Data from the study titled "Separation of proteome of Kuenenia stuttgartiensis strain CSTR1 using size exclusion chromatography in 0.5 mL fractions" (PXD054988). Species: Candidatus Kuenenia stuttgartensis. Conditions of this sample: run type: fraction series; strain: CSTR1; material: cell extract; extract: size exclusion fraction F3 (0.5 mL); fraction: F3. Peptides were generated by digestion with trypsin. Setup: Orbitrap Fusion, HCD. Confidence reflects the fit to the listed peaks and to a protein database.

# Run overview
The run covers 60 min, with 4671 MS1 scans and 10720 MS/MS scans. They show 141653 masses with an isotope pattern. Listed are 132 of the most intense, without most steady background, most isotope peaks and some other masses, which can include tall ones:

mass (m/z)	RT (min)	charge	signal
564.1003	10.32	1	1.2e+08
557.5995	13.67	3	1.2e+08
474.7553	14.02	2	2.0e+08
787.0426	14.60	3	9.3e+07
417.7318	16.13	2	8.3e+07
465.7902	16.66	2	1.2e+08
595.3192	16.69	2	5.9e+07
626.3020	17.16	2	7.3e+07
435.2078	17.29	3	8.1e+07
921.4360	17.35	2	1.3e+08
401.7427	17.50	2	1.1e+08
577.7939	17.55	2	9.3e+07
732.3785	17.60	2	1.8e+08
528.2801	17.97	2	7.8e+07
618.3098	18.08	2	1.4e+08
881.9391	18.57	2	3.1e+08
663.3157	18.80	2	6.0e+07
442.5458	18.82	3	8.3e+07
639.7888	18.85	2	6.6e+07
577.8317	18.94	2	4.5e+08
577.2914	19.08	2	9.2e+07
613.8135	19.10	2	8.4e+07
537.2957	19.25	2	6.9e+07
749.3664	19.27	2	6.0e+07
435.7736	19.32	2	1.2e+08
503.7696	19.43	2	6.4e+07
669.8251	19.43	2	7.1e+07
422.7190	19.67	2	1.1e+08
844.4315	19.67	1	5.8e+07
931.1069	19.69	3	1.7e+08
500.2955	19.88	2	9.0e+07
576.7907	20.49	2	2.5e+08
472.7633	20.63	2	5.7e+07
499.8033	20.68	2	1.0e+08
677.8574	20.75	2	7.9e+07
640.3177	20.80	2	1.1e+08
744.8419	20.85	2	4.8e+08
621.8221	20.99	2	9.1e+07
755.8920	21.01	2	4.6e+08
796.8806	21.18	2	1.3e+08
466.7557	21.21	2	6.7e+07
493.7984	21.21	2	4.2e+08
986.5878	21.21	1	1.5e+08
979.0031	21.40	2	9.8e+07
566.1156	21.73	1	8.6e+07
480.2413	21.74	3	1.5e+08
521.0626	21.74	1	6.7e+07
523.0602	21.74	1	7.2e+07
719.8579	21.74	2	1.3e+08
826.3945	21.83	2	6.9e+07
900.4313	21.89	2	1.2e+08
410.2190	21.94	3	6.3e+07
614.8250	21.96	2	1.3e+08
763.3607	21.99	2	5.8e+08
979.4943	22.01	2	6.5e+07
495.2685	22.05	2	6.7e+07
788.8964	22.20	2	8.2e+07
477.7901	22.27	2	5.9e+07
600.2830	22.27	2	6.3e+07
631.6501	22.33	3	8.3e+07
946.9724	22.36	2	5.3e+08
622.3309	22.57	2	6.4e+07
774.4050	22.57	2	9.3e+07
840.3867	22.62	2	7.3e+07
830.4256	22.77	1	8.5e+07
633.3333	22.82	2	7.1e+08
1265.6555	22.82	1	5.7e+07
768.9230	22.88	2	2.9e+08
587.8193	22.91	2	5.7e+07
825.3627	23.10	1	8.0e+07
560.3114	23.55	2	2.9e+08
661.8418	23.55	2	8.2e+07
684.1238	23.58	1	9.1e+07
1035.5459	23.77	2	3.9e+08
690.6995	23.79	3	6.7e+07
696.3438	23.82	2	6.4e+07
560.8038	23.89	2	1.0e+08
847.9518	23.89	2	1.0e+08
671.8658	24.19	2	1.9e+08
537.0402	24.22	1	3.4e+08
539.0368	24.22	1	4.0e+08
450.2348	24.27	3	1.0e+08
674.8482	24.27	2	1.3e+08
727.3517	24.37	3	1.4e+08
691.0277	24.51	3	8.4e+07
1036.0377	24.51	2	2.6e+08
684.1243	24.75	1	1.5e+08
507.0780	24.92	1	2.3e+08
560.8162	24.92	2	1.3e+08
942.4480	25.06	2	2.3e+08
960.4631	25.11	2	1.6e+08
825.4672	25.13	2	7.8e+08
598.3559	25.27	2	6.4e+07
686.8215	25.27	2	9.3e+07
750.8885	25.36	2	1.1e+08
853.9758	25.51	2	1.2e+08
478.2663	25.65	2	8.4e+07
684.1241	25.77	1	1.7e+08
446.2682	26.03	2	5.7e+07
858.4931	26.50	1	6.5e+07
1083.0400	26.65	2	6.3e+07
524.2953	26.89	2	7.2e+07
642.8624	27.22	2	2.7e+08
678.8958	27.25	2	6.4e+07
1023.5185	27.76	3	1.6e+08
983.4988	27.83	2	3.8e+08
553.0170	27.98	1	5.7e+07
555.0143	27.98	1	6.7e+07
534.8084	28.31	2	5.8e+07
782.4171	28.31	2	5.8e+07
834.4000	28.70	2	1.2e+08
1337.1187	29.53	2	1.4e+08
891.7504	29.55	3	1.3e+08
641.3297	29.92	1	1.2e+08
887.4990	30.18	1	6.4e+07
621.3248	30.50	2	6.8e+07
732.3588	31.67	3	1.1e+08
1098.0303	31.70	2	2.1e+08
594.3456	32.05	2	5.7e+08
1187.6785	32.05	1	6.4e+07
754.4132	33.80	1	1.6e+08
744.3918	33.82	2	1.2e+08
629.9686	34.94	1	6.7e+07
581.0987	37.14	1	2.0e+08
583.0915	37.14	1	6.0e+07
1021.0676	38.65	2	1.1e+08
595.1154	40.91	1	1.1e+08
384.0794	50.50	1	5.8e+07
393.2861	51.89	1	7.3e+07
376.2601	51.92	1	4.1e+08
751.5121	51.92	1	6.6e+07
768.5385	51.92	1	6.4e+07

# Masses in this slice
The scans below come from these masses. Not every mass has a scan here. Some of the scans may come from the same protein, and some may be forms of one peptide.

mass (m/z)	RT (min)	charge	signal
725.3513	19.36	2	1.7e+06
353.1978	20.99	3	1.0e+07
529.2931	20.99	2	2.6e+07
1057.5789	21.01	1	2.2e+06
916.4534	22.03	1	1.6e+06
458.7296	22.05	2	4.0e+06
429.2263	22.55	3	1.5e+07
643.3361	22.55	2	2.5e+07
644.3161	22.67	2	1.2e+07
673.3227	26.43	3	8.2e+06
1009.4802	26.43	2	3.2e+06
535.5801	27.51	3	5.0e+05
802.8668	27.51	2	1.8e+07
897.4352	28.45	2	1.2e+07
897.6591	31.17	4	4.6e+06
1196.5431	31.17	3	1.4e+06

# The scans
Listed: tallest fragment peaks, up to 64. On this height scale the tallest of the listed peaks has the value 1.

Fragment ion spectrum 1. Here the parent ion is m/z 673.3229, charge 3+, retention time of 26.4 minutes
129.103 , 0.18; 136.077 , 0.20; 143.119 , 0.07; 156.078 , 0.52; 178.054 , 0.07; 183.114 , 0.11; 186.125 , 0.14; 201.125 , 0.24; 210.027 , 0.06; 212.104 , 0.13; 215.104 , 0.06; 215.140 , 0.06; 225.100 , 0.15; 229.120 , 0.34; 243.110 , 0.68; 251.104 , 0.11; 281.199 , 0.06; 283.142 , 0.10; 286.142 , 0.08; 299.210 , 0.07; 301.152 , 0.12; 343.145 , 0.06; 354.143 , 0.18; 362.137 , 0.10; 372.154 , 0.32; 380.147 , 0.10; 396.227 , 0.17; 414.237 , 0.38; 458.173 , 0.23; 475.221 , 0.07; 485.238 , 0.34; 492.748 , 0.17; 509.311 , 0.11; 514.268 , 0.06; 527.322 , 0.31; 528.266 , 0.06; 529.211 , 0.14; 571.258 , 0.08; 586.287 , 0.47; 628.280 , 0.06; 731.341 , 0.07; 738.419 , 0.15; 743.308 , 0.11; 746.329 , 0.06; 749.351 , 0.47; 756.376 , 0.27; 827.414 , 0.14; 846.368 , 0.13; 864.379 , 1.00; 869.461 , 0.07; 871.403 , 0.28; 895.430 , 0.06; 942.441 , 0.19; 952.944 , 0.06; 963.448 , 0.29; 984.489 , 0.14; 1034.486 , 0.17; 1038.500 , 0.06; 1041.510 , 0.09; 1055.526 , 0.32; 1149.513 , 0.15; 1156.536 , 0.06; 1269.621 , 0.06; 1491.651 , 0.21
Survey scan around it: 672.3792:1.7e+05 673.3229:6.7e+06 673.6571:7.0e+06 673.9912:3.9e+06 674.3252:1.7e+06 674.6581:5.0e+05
Proposed peptides:
1) IDGKLPNMDAVDYTLESH, probability 99%
Peak identities: 136.08 = imm(Y); 156.08 = y1; 186.13 = internal GK; 201.13 = a2; 212.10 = internal PN; 215.10 = internal VD; 215.14 = internal TL; 225.10 = y2-H2O; 229.12 = b2; 243.11 = y2; 286.14 = b3; 299.21 = internal GKL; 301.15 = internal DGK; 343.15 = internal PNM; 354.14 = y3-H2O; 362.14 = internal DYT-H2O; 372.15 = y3; 380.15 = internal DYT; 396.23 = b4-H2O; 414.24 = b4; 458.17 = internal PNMD; 485.24 = y4; 492.75 = b9^2+; 509.31 = b5-H2O; 527.32 = b5; 528.27 = b10^2+; 529.21 = internal PNMDA; 586.29 = y5; 628.28 = internal PNMDAV; 731.34 = y6-H2O; 738.42 = b7; 746.33 = y13^2+; 749.35 = y6; 846.37 = y7-H2O; 864.38 = y7; 869.46 = b8; 895.43 = y16^2+; 952.94 = y17^2+; 963.45 = y8; 984.49 = b9; 1034.49 = y9; 1038.50 = b10-NH3; 1055.53 = b10; 1149.51 = y10; 1269.62 = b12; 1491.65 = y13

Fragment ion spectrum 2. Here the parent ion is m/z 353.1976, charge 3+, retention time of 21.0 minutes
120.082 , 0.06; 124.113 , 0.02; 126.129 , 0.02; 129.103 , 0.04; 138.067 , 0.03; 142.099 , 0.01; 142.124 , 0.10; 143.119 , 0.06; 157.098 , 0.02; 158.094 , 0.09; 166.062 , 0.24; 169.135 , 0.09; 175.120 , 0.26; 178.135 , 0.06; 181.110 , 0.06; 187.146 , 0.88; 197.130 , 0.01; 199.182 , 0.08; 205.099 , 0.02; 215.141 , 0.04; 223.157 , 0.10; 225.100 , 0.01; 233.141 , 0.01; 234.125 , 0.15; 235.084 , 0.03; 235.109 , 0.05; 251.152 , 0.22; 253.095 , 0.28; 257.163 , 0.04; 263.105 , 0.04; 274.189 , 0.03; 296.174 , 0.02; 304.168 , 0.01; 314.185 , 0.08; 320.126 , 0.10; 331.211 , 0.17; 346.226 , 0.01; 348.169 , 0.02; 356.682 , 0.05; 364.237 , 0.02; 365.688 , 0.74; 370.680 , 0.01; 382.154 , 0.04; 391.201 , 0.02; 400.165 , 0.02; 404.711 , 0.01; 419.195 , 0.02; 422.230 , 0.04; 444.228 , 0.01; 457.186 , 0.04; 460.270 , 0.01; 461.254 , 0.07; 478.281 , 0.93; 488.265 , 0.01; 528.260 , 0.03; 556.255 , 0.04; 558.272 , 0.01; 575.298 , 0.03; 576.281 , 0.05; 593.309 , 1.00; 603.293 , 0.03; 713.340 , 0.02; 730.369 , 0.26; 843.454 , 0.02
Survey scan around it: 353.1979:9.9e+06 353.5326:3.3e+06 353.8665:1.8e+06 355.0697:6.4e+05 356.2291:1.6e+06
Proposed peptides:
1) TIIHDFGVR, probability 99%
Peak identities: 120.08 = imm(F); 129.10 = internal GV-CO; 157.10 = internal GV; 158.09 = y1-NH3; 175.12 = y1; 187.15 = a2; 197.13 = b2-H2O; 205.10 = internal FG; 215.14 = b2; 223.16 = internal IH-CO; 225.10 = internal HD-CO; 235.11 = internal DF-CO; 251.15 = internal IH; 253.10 = internal HD; 257.16 = y2-NH3; 263.11 = internal DF; 274.19 = y2; 304.17 = internal FGV; 314.19 = y3-NH3; 320.13 = internal DFG; 331.21 = y3; 356.68 = y6-H2O^2+; 364.24 = internal IIH; 365.69 = y6^2+; 400.17 = internal HDF; 419.20 = internal DFGV; 422.23 = y7^2+; 457.19 = internal HDFG; 460.27 = y4-H2O; 461.25 = y4-NH3; 478.28 = y4; 575.30 = y5-H2O; 576.28 = y5-NH3; 593.31 = y5; 713.34 = y6-NH3; 730.37 = y6; 843.45 = y7

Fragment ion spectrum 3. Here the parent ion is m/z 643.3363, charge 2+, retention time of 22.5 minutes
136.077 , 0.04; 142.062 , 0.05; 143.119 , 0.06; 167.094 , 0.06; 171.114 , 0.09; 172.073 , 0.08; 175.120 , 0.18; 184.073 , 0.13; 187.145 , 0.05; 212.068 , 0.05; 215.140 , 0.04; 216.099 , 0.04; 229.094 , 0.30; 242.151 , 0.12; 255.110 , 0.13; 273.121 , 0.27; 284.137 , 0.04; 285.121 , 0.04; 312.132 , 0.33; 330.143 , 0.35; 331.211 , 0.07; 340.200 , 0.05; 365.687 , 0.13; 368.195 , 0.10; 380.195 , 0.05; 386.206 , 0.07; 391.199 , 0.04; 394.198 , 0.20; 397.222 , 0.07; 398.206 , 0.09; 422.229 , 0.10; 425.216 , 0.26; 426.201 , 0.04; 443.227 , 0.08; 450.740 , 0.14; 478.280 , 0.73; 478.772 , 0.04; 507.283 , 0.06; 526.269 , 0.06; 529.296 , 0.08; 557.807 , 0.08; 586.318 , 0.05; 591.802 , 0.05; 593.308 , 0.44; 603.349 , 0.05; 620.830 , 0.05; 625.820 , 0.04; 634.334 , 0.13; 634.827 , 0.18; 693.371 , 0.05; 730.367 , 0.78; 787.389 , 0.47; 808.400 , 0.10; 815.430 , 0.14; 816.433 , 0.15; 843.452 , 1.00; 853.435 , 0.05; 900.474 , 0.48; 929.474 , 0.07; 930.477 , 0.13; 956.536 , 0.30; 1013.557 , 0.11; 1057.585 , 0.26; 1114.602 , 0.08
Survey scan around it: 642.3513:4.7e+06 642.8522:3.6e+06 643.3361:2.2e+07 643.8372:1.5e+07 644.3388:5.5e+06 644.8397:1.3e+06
Against scan 2, this peptide measures about 228.09 Da heavier. The peaks in common include that scan's y1, y3, y4, y5, y6, y6^2+, y7 and y7^2+. Shifted by that mass: scan 2's b2 to 443.23 (b4 here).
Proposed peptides:
1) (cam)-GNTIIHDFGVR, probability 75%
Peak identities: 175.12 = y1; 187.15 = internal TI-CO; 212.07 = b2-NH3; 215.14 = internal TI; 216.10 = internal NT; 229.09 = b2; 312.13 = b3-H2O; 330.14 = b3; 331.21 = y3; 365.69 = y6^2+; 422.23 = y7^2+; 425.22 = b4-H2O; 426.20 = b4-NH3; 443.23 = b4; 478.28 = y4; 478.77 = y8^2+; 529.30 = y9^2+; 586.32 = y10^2+; 593.31 = y5; 634.33 = prec-H2O^2+; 634.83 = prec-NH3^2+; 693.37 = b6; 730.37 = y6; 808.40 = b7; 843.45 = y7; 956.54 = y8; 1057.59 = y9

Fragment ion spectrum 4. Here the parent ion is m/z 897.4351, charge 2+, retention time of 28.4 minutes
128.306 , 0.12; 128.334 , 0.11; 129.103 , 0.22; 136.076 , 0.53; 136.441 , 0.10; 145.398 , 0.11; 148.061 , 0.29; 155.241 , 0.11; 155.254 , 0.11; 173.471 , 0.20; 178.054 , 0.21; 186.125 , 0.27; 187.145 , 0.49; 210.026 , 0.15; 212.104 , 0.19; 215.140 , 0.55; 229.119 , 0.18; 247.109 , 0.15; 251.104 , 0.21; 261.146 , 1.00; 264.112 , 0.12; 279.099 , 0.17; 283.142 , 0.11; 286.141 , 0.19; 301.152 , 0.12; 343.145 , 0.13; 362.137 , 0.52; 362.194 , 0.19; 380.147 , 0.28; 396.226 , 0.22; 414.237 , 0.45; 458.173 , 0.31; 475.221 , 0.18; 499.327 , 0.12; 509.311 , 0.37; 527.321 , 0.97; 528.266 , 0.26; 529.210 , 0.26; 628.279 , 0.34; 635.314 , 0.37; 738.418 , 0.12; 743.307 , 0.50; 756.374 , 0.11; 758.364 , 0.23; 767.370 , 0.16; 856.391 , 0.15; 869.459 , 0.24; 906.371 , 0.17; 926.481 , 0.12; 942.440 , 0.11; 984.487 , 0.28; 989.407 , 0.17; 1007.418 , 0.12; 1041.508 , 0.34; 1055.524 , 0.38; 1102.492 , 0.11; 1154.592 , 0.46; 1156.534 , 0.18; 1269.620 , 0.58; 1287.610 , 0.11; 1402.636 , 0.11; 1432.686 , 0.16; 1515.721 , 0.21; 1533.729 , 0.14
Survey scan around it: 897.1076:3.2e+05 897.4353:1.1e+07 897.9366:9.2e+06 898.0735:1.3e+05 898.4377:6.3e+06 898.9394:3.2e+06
Compared with scan 1, this peptide measures about 224.09 Da lighter. Shared peaks include scan 1's b4, b5, b7, b8, b9, b10, b10^2+ and b12. Moved by the same mass: that scan's y3 to 148.06 (y1 here), y4 to 261.15 (y2 here), y5 to 362.19 (y3 here).
Proposed peptides:
1) IDGKLPNMDAVDYTLE, probability 99%
Peak identities: 136.08 = imm(Y); 148.06 = y1; 186.13 = internal GK; 187.15 = internal TL-CO; 212.10 = internal PN; 215.14 = internal TL; 229.12 = b2; 251.10 = internal DY-CO; 261.15 = y2; 279.10 = internal DY; 286.14 = b3; 301.15 = internal DGK; 343.15 = internal PNM; 362.14 = internal DYT-H2O; 362.19 = y3; 380.15 = internal DYT; 396.23 = b4-H2O; 414.24 = b4; 458.17 = internal PNMD; 499.33 = a5; 509.31 = b5-H2O; 527.32 = b5; 528.27 = b10^2+; 529.21 = internal PNMDA; 628.28 = internal PNMDAV; 635.31 = b12^2+; 738.42 = b7; 758.36 = b14-H2O^2+; 767.37 = b14^2+; 869.46 = b8; 984.49 = b9; 1055.52 = b10; 1154.59 = b11; 1269.62 = b12; 1432.69 = b13; 1515.72 = b14-H2O; 1533.73 = b14

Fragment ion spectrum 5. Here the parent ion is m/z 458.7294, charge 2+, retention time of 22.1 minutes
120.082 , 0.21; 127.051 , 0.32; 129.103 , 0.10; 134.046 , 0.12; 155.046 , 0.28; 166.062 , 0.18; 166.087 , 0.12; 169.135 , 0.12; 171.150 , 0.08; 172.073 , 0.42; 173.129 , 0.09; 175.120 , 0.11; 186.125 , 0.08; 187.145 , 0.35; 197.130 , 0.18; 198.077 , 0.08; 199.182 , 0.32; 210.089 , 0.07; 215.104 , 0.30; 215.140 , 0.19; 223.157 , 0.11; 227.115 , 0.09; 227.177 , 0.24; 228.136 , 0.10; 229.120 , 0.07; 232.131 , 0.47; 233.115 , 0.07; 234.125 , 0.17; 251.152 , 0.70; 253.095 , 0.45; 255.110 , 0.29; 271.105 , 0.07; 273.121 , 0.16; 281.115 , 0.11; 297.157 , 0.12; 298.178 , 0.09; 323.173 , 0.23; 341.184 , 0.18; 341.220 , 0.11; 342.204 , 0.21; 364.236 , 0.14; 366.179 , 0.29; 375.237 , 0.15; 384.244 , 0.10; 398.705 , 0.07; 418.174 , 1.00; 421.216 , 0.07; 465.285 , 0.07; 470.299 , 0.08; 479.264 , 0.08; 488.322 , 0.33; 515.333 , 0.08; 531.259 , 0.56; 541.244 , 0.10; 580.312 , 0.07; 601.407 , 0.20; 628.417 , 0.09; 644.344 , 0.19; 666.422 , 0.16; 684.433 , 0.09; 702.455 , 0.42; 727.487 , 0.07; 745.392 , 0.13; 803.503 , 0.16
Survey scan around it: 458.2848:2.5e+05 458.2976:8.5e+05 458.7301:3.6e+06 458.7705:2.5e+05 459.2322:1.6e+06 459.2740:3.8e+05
Proposed peptides:
1) GNTIIHDF, probability 99%
Peak identities: 120.08 = imm(F); 155.05 = b2-NH3; 166.09 = y1; 172.07 = b2; 255.11 = b3-H2O; 273.12 = b3; 281.12 = y2; 364.24 = internal IIH; 366.18 = internal IHD; 418.17 = y3; 421.22 = y7-H2O^2+; 465.29 = internal TIIH; 479.26 = internal IIHD; 531.26 = y4; 644.34 = y5; 745.39 = y6

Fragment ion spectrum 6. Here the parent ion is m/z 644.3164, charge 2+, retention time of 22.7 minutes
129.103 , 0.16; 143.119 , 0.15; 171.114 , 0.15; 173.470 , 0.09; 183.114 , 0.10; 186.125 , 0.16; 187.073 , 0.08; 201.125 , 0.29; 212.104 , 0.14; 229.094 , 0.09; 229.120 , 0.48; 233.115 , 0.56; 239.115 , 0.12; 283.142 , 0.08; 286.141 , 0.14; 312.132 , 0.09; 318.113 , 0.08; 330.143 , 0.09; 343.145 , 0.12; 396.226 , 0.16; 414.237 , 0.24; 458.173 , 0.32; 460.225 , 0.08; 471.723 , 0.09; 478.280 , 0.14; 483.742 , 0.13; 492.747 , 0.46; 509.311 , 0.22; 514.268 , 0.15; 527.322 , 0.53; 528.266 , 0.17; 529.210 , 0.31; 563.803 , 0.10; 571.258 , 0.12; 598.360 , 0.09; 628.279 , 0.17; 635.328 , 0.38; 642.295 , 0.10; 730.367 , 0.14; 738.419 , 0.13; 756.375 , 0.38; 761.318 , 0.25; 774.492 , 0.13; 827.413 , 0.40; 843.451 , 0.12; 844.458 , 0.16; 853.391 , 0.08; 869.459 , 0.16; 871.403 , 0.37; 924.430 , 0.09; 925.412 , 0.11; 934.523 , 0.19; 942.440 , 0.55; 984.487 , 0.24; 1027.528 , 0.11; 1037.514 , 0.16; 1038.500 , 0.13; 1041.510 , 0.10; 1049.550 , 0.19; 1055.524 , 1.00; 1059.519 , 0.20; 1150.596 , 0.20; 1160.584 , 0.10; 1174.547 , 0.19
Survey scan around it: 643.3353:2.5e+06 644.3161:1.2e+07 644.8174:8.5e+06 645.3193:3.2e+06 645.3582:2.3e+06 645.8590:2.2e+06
Relative to scan 4, this peptide measures about 506.24 Da lighter. Recurring here: that scan's b3, b4, b5, b7, b8, b9, b10 and b10^2+.
Proposed peptides:
1) IDGKLPNMDAVD, probability 99%
Peak identities: 143.12 = internal AV-CO; 171.11 = internal AV; 186.13 = internal GK; 187.07 = internal DA; 201.13 = a2; 212.10 = internal PN; 229.12 = b2; 233.12 = y2; 286.14 = b3; 318.11 = internal MDA; 343.15 = internal PNM; 396.23 = b4-H2O; 414.24 = b4; 458.17 = internal PNMD; 483.74 = b9-H2O^2+; 492.75 = b9^2+; 509.31 = b5-H2O; 527.32 = b5; 528.27 = b10^2+; 529.21 = internal PNMDA; 628.28 = internal PNMDAV; 738.42 = b7; 761.32 = y7; 869.46 = b8; 984.49 = b9; 1027.53 = a10; 1037.51 = b10-H2O; 1038.50 = b10-NH3; 1041.51 = y10-H2O; 1055.52 = b10; 1059.52 = y10; 1174.55 = y11

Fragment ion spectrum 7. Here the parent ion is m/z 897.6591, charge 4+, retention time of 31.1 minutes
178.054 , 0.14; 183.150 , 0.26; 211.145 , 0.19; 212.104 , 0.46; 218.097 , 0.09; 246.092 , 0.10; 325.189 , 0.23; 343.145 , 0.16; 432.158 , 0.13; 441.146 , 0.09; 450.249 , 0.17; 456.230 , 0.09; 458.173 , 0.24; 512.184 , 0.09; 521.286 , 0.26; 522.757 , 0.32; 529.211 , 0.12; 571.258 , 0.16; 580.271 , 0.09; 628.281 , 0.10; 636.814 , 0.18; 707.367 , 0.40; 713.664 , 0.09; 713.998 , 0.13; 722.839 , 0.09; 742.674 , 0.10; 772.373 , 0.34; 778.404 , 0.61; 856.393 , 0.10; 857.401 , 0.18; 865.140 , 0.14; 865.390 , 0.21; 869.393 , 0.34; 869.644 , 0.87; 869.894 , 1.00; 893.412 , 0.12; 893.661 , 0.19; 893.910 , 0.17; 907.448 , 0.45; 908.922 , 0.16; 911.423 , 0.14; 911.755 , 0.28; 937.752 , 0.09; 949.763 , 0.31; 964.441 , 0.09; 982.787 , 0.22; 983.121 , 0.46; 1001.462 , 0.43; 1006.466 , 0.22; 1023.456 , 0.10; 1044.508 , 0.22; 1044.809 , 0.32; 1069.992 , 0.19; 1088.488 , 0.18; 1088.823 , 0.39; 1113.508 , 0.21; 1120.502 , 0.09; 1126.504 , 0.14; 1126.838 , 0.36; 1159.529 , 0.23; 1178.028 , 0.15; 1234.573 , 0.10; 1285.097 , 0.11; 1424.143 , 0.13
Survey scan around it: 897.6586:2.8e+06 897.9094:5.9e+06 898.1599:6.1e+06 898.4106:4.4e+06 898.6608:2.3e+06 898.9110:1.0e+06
Proposed peptides:
1) LPNMDAVDYTLESHGQTGDVGDLDHEAWAFAGR, probability 99%
Peak identities: 183.15 = a2; 211.15 = b2; 212.10 = internal PN; 218.10 = internal NM-CO; 246.09 = internal NM; 325.19 = b3; 343.15 = internal PNM; 432.16 = internal NMDA; 450.25 = y4; 456.23 = b4; 458.17 = internal PNMD; 521.29 = y5; 522.76 = y9^2+; 529.21 = internal PNMDA; 571.26 = b5; 580.27 = y10^2+; 628.28 = internal PNMDAV; 636.81 = y11^2+; 707.37 = y6; 713.66 = y20^3+; 714.00 = y20^3+ isotope; 722.84 = y13^2+; 742.67 = y21^3+; 772.37 = y14^2+; 778.40 = y7; 856.39 = b8; 869.39 = y32^4+; 869.64 = y32^4+ isotope; 869.89 = y32^4+ 2nd isotope; 893.41 = prec-NH3^4+; 893.66 = prec-NH3^4+ isotope; 893.91 = prec-NH3^4+ 2nd isotope; 907.45 = y8; 908.92 = y17^2+; 911.42 = y25^3+; 911.76 = y25^3+ isotope; 949.76 = y26^3+; 964.44 = y18-NH3^2+; 982.79 = y27^3+; 983.12 = y27^3+ isotope; 1001.46 = y19^2+; 1006.47 = y28^3+; 1044.51 = y9; 1044.81 = y29^3+; 1069.99 = y20^2+; 1088.49 = y30^3+; 1088.82 = y30^3+ isotope; 1113.51 = y21^2+; 1120.50 = b10; 1126.50 = y31^3+; 1126.84 = y31^3+ isotope; 1159.53 = y10; 1178.03 = y22^2+; 1234.57 = y23^2+; 1285.10 = y24^2+; 1424.14 = y26^2+

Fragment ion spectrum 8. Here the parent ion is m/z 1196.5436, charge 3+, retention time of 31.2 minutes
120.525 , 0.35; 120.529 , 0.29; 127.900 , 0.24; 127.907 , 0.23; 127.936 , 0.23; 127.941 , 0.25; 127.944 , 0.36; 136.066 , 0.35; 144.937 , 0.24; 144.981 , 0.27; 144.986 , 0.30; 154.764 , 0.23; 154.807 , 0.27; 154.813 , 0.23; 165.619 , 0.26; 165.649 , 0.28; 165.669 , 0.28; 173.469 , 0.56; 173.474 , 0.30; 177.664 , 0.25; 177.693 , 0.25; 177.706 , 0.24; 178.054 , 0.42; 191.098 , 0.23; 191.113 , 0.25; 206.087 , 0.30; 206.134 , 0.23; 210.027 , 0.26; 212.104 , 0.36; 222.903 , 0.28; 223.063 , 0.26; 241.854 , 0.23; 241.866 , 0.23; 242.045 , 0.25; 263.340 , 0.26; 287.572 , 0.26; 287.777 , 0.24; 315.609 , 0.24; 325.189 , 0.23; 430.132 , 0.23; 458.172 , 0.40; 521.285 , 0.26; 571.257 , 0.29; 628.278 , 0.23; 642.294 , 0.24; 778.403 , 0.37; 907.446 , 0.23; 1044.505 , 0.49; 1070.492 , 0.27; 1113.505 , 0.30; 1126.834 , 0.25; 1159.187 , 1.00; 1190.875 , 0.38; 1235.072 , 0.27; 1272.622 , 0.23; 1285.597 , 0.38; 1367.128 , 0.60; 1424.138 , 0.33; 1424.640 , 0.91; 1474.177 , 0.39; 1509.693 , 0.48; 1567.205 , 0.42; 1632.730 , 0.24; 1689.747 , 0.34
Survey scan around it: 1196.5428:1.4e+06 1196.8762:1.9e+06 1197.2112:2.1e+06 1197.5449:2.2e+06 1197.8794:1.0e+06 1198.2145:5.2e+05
Same neutral mass as scan 7, at another charge and at about the same time. Recurring here: that scan's b3, b5, y5, y7, y8, y9, y21^2+ and y26^2+.
Proposed peptides:
1) LPNMDAVDYTLESHGQTGDVGDLDHEAWAFAGR, probability 90%
Peak identities: 325.19 = b3; 521.29 = y5; 571.26 = b5; 642.29 = b6; 778.40 = y7; 907.45 = y8; 1044.51 = y9; 1113.51 = y21^2+; 1190.88 = prec-NH3^3+; 1272.62 = y11; 1424.14 = y26^2+; 1424.64 = y26^2+ isotope

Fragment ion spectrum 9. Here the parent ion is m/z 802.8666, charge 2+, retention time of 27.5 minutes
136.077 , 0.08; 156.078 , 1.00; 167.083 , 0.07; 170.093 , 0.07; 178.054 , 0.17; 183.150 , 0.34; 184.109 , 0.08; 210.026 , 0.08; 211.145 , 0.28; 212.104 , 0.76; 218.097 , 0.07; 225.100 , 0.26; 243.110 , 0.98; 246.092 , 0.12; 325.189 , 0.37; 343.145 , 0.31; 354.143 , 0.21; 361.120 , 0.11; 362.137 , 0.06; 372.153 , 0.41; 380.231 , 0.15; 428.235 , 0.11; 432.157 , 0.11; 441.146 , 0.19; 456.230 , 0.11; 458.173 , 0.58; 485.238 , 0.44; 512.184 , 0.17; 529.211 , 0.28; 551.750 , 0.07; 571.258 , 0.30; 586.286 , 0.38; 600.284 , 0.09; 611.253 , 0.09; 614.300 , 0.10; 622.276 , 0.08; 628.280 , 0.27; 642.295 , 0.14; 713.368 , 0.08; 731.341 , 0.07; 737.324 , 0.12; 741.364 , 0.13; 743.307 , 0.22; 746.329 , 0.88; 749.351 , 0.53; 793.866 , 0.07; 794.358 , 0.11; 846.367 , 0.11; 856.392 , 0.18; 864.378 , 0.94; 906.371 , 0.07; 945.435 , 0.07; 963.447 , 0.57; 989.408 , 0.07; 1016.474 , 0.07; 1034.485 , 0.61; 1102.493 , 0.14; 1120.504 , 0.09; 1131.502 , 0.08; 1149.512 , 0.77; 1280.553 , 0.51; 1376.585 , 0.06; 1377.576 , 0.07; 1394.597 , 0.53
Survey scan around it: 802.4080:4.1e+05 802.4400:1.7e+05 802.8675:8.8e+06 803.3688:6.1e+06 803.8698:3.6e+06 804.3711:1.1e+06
Compared with scan 1, this peptide measures about 413.23 Da lighter. Recurring here: scan 1's y4, y5, y6, y7, y8, y9, y10 and y13^2+. Shifted by that mass: that scan's b7 to 325.19 (b3 here), b8 to 456.23 (b4 here), b9 to 571.26 (b5 here), b10 to 642.30 (b6 here), b12 to 856.39 (b8 here).
Proposed peptides:
1) LPNMDAVDYTLESH, probability 99%
Peak identities: 136.08 = imm(Y); 156.08 = y1; 183.15 = a2; 184.11 = internal PN-CO; 211.15 = b2; 212.10 = internal PN; 218.10 = internal NM-CO; 225.10 = y2-H2O; 243.11 = y2; 246.09 = internal NM; 325.19 = b3; 343.15 = internal PNM; 354.14 = y3-H2O; 361.12 = internal NMD; 372.15 = y3; 428.24 = a4; 432.16 = internal NMDA; 456.23 = b4; 458.17 = internal PNMD; 485.24 = y4; 529.21 = internal PNMDA; 571.26 = b5; 586.29 = y5; 614.30 = a6; 628.28 = internal PNMDAV; 642.30 = b6; 713.37 = a7; 731.34 = y6-H2O; 737.32 = y13-H2O^2+; 741.36 = b7; 746.33 = y13^2+; 749.35 = y6; 793.87 = prec-H2O^2+; 794.36 = prec-NH3^2+; 846.37 = y7-H2O; 856.39 = b8; 864.38 = y7; 945.44 = y8-H2O; 963.45 = y8; 1016.47 = y9-H2O; 1034.49 = y9; 1102.49 = b10-H2O; 1120.50 = b10; 1131.50 = y10-H2O; 1149.51 = y10; 1280.55 = y11; 1376.59 = y12-H2O; 1377.58 = y12-NH3; 1394.60 = y12

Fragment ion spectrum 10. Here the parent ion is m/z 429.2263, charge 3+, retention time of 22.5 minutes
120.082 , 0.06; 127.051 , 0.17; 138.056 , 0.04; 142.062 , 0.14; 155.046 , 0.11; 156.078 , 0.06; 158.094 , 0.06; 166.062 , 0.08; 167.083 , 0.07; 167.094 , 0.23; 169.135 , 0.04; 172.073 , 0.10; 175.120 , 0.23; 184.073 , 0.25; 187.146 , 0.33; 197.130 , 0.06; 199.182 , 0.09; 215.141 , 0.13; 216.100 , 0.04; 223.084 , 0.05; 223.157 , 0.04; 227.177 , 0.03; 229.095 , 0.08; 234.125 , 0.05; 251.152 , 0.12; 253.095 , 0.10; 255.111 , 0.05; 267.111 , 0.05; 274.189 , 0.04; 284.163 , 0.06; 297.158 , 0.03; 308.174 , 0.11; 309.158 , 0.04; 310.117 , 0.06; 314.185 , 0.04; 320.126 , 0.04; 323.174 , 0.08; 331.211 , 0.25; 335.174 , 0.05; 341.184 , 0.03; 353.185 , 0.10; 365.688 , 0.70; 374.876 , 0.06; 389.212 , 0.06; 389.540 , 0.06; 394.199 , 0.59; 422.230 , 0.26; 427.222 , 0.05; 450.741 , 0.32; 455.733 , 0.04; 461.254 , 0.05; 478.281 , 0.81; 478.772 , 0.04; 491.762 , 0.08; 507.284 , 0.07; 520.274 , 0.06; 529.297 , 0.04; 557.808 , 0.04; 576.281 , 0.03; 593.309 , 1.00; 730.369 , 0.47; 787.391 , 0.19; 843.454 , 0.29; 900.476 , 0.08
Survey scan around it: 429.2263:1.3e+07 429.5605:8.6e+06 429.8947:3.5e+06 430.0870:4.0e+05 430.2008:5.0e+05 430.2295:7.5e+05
Relative to scan 2, this peptide measures about 228.09 Da heavier. The peaks in common include that scan's y1, y2, y3, y4 and y5.
Proposed peptides:
1) GNTIIH(cam)DFGVR, probability 60%
2) (cam)-GNTIIHDFGVR, probability 5%
The fragments leave the site open.
Peak identities (top candidate): 120.08 = imm(F); 155.05 = b2-NH3; 158.09 = y1-NH3; 172.07 = b2; 175.12 = y1; 187.15 = internal TI-CO; 197.13 = internal TI-H2O; 199.18 = internal II-CO; 215.14 = internal TI; 216.10 = internal NT; 227.18 = internal II; 255.11 = b3-H2O; 274.19 = y2; 297.16 = y5^2+; 308.17 = internal IH(cam); 310.12 = internal H(cam)D; 314.19 = y3-NH3; 320.13 = internal DFG; 331.21 = y3; 394.20 = y6^2+; 450.74 = y7^2+; 461.25 = y4-NH3; 478.28 = y4; 507.28 = y8^2+; 557.81 = y9^2+; 576.28 = y5-NH3; 593.31 = y5; 787.39 = y6; 900.48 = y7

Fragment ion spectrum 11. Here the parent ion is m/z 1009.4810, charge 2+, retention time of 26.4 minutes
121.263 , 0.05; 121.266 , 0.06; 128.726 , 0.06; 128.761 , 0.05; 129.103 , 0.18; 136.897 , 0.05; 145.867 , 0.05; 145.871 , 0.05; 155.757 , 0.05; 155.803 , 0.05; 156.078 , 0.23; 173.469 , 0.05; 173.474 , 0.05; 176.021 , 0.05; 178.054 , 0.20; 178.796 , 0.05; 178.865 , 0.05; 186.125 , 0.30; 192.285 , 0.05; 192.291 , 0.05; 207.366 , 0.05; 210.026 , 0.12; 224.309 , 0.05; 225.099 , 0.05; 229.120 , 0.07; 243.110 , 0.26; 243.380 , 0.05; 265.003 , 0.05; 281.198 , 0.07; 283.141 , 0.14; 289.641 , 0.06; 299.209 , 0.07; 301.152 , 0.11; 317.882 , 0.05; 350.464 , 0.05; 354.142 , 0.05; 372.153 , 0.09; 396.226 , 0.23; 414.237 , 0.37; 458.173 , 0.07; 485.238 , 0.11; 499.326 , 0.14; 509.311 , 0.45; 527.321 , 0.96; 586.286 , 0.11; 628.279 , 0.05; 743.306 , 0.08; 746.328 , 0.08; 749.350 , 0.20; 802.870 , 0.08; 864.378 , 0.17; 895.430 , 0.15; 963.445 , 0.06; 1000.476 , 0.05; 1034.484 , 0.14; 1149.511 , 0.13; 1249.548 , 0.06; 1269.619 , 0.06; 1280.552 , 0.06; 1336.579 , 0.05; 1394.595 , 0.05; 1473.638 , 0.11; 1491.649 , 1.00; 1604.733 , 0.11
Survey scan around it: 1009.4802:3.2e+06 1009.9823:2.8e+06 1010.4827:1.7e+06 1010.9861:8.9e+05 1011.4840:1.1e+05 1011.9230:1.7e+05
Same neutral mass as scan 1, in a different charge state and at about the same time. The peaks in common include scan 1's y6, y7, y8, y9, y10, y13, y13^2+ and y16^2+.
Proposed peptides:
1) IDGKLPNMDAVDYTLESH, probability 99%
Peak identities: 156.08 = y1; 186.13 = internal GK; 225.10 = y2-H2O; 229.12 = b2; 243.11 = y2; 299.21 = internal GKL; 301.15 = internal DGK; 354.14 = y3-H2O; 372.15 = y3; 396.23 = b4-H2O; 414.24 = b4; 458.17 = internal PNMD; 485.24 = y4; 499.33 = a5; 509.31 = b5-H2O; 527.32 = b5; 586.29 = y5; 628.28 = internal PNMDAV; 746.33 = y13^2+; 749.35 = y6; 802.87 = y14^2+; 864.38 = y7; 895.43 = y16^2+; 963.45 = y8; 1000.48 = prec-H2O^2+; 1034.48 = y9; 1149.51 = y10; 1269.62 = b12; 1280.55 = y11; 1394.60 = y12; 1473.64 = y13-H2O; 1491.65 = y13; 1604.73 = y14

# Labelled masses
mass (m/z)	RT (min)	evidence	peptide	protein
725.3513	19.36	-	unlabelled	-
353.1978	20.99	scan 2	TIIHDFGVR	Cation-specific pore-forming outer membrane protein (OMP) (A0A6G7GL03)
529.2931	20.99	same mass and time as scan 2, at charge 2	TIIHDFGVR	Cation-specific pore-forming outer membrane protein (OMP) (A0A6G7GL03)
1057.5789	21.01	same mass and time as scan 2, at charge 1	TIIHDFGVR	Cation-specific pore-forming outer membrane protein (OMP) (A0A6G7GL03)
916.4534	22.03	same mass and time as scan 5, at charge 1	GNTIIHDF	Cation-specific pore-forming outer membrane protein (OMP) (A0A6G7GL03)
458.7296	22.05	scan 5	GNTIIHDF	Cation-specific pore-forming outer membrane protein (OMP) (A0A6G7GL03)
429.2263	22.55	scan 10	GNTIIH(cam)DFGVR (uncertain)	Cation-specific pore-forming outer membrane protein (OMP) (A0A6G7GL03), if the peptide is right
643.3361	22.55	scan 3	(cam)-GNTIIHDFGVR (uncertain)	Cation-specific pore-forming outer membrane protein (OMP) (A0A6G7GL03), if the peptide is right
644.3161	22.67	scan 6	IDGKLPNMDAVD	Cation-specific pore-forming outer membrane protein (OMP) (A0A6G7GL03)
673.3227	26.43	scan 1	IDGKLPNMDAVDYTLESH	Cation-specific pore-forming outer membrane protein (OMP) (A0A6G7GL03)
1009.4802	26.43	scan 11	IDGKLPNMDAVDYTLESH	Cation-specific pore-forming outer membrane protein (OMP) (A0A6G7GL03)
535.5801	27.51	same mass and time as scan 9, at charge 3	LPNMDAVDYTLESH	Cation-specific pore-forming outer membrane protein (OMP) (A0A6G7GL03)
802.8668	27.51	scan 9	LPNMDAVDYTLESH	Cation-specific pore-forming outer membrane protein (OMP) (A0A6G7GL03)
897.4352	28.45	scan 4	IDGKLPNMDAVDYTLE	Cation-specific pore-forming outer membrane protein (OMP) (A0A6G7GL03)
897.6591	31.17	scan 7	LPNMDAVDYTLESHGQTGDVGDLDHEAWAFAGR	Cation-specific pore-forming outer membrane protein (OMP) (A0A6G7GL03)
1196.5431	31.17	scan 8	LPNMDAVDYTLESHGQTGDVGDLDHEAWAFAGR	Cation-specific pore-forming outer membrane protein (OMP) (A0A6G7GL03)

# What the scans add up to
- Scans 1, 2, 4, 5, 6, 7, 8, 9 and 11: 7 peptides of Cation-specific pore-forming outer membrane protein (OMP) (KsCSTR_06200, A0A6G7GL03, Kuenenia stuttgartiensis). These scans cover residues 344-391 of its 556 residues. Scans 3 and 10 may belong here too.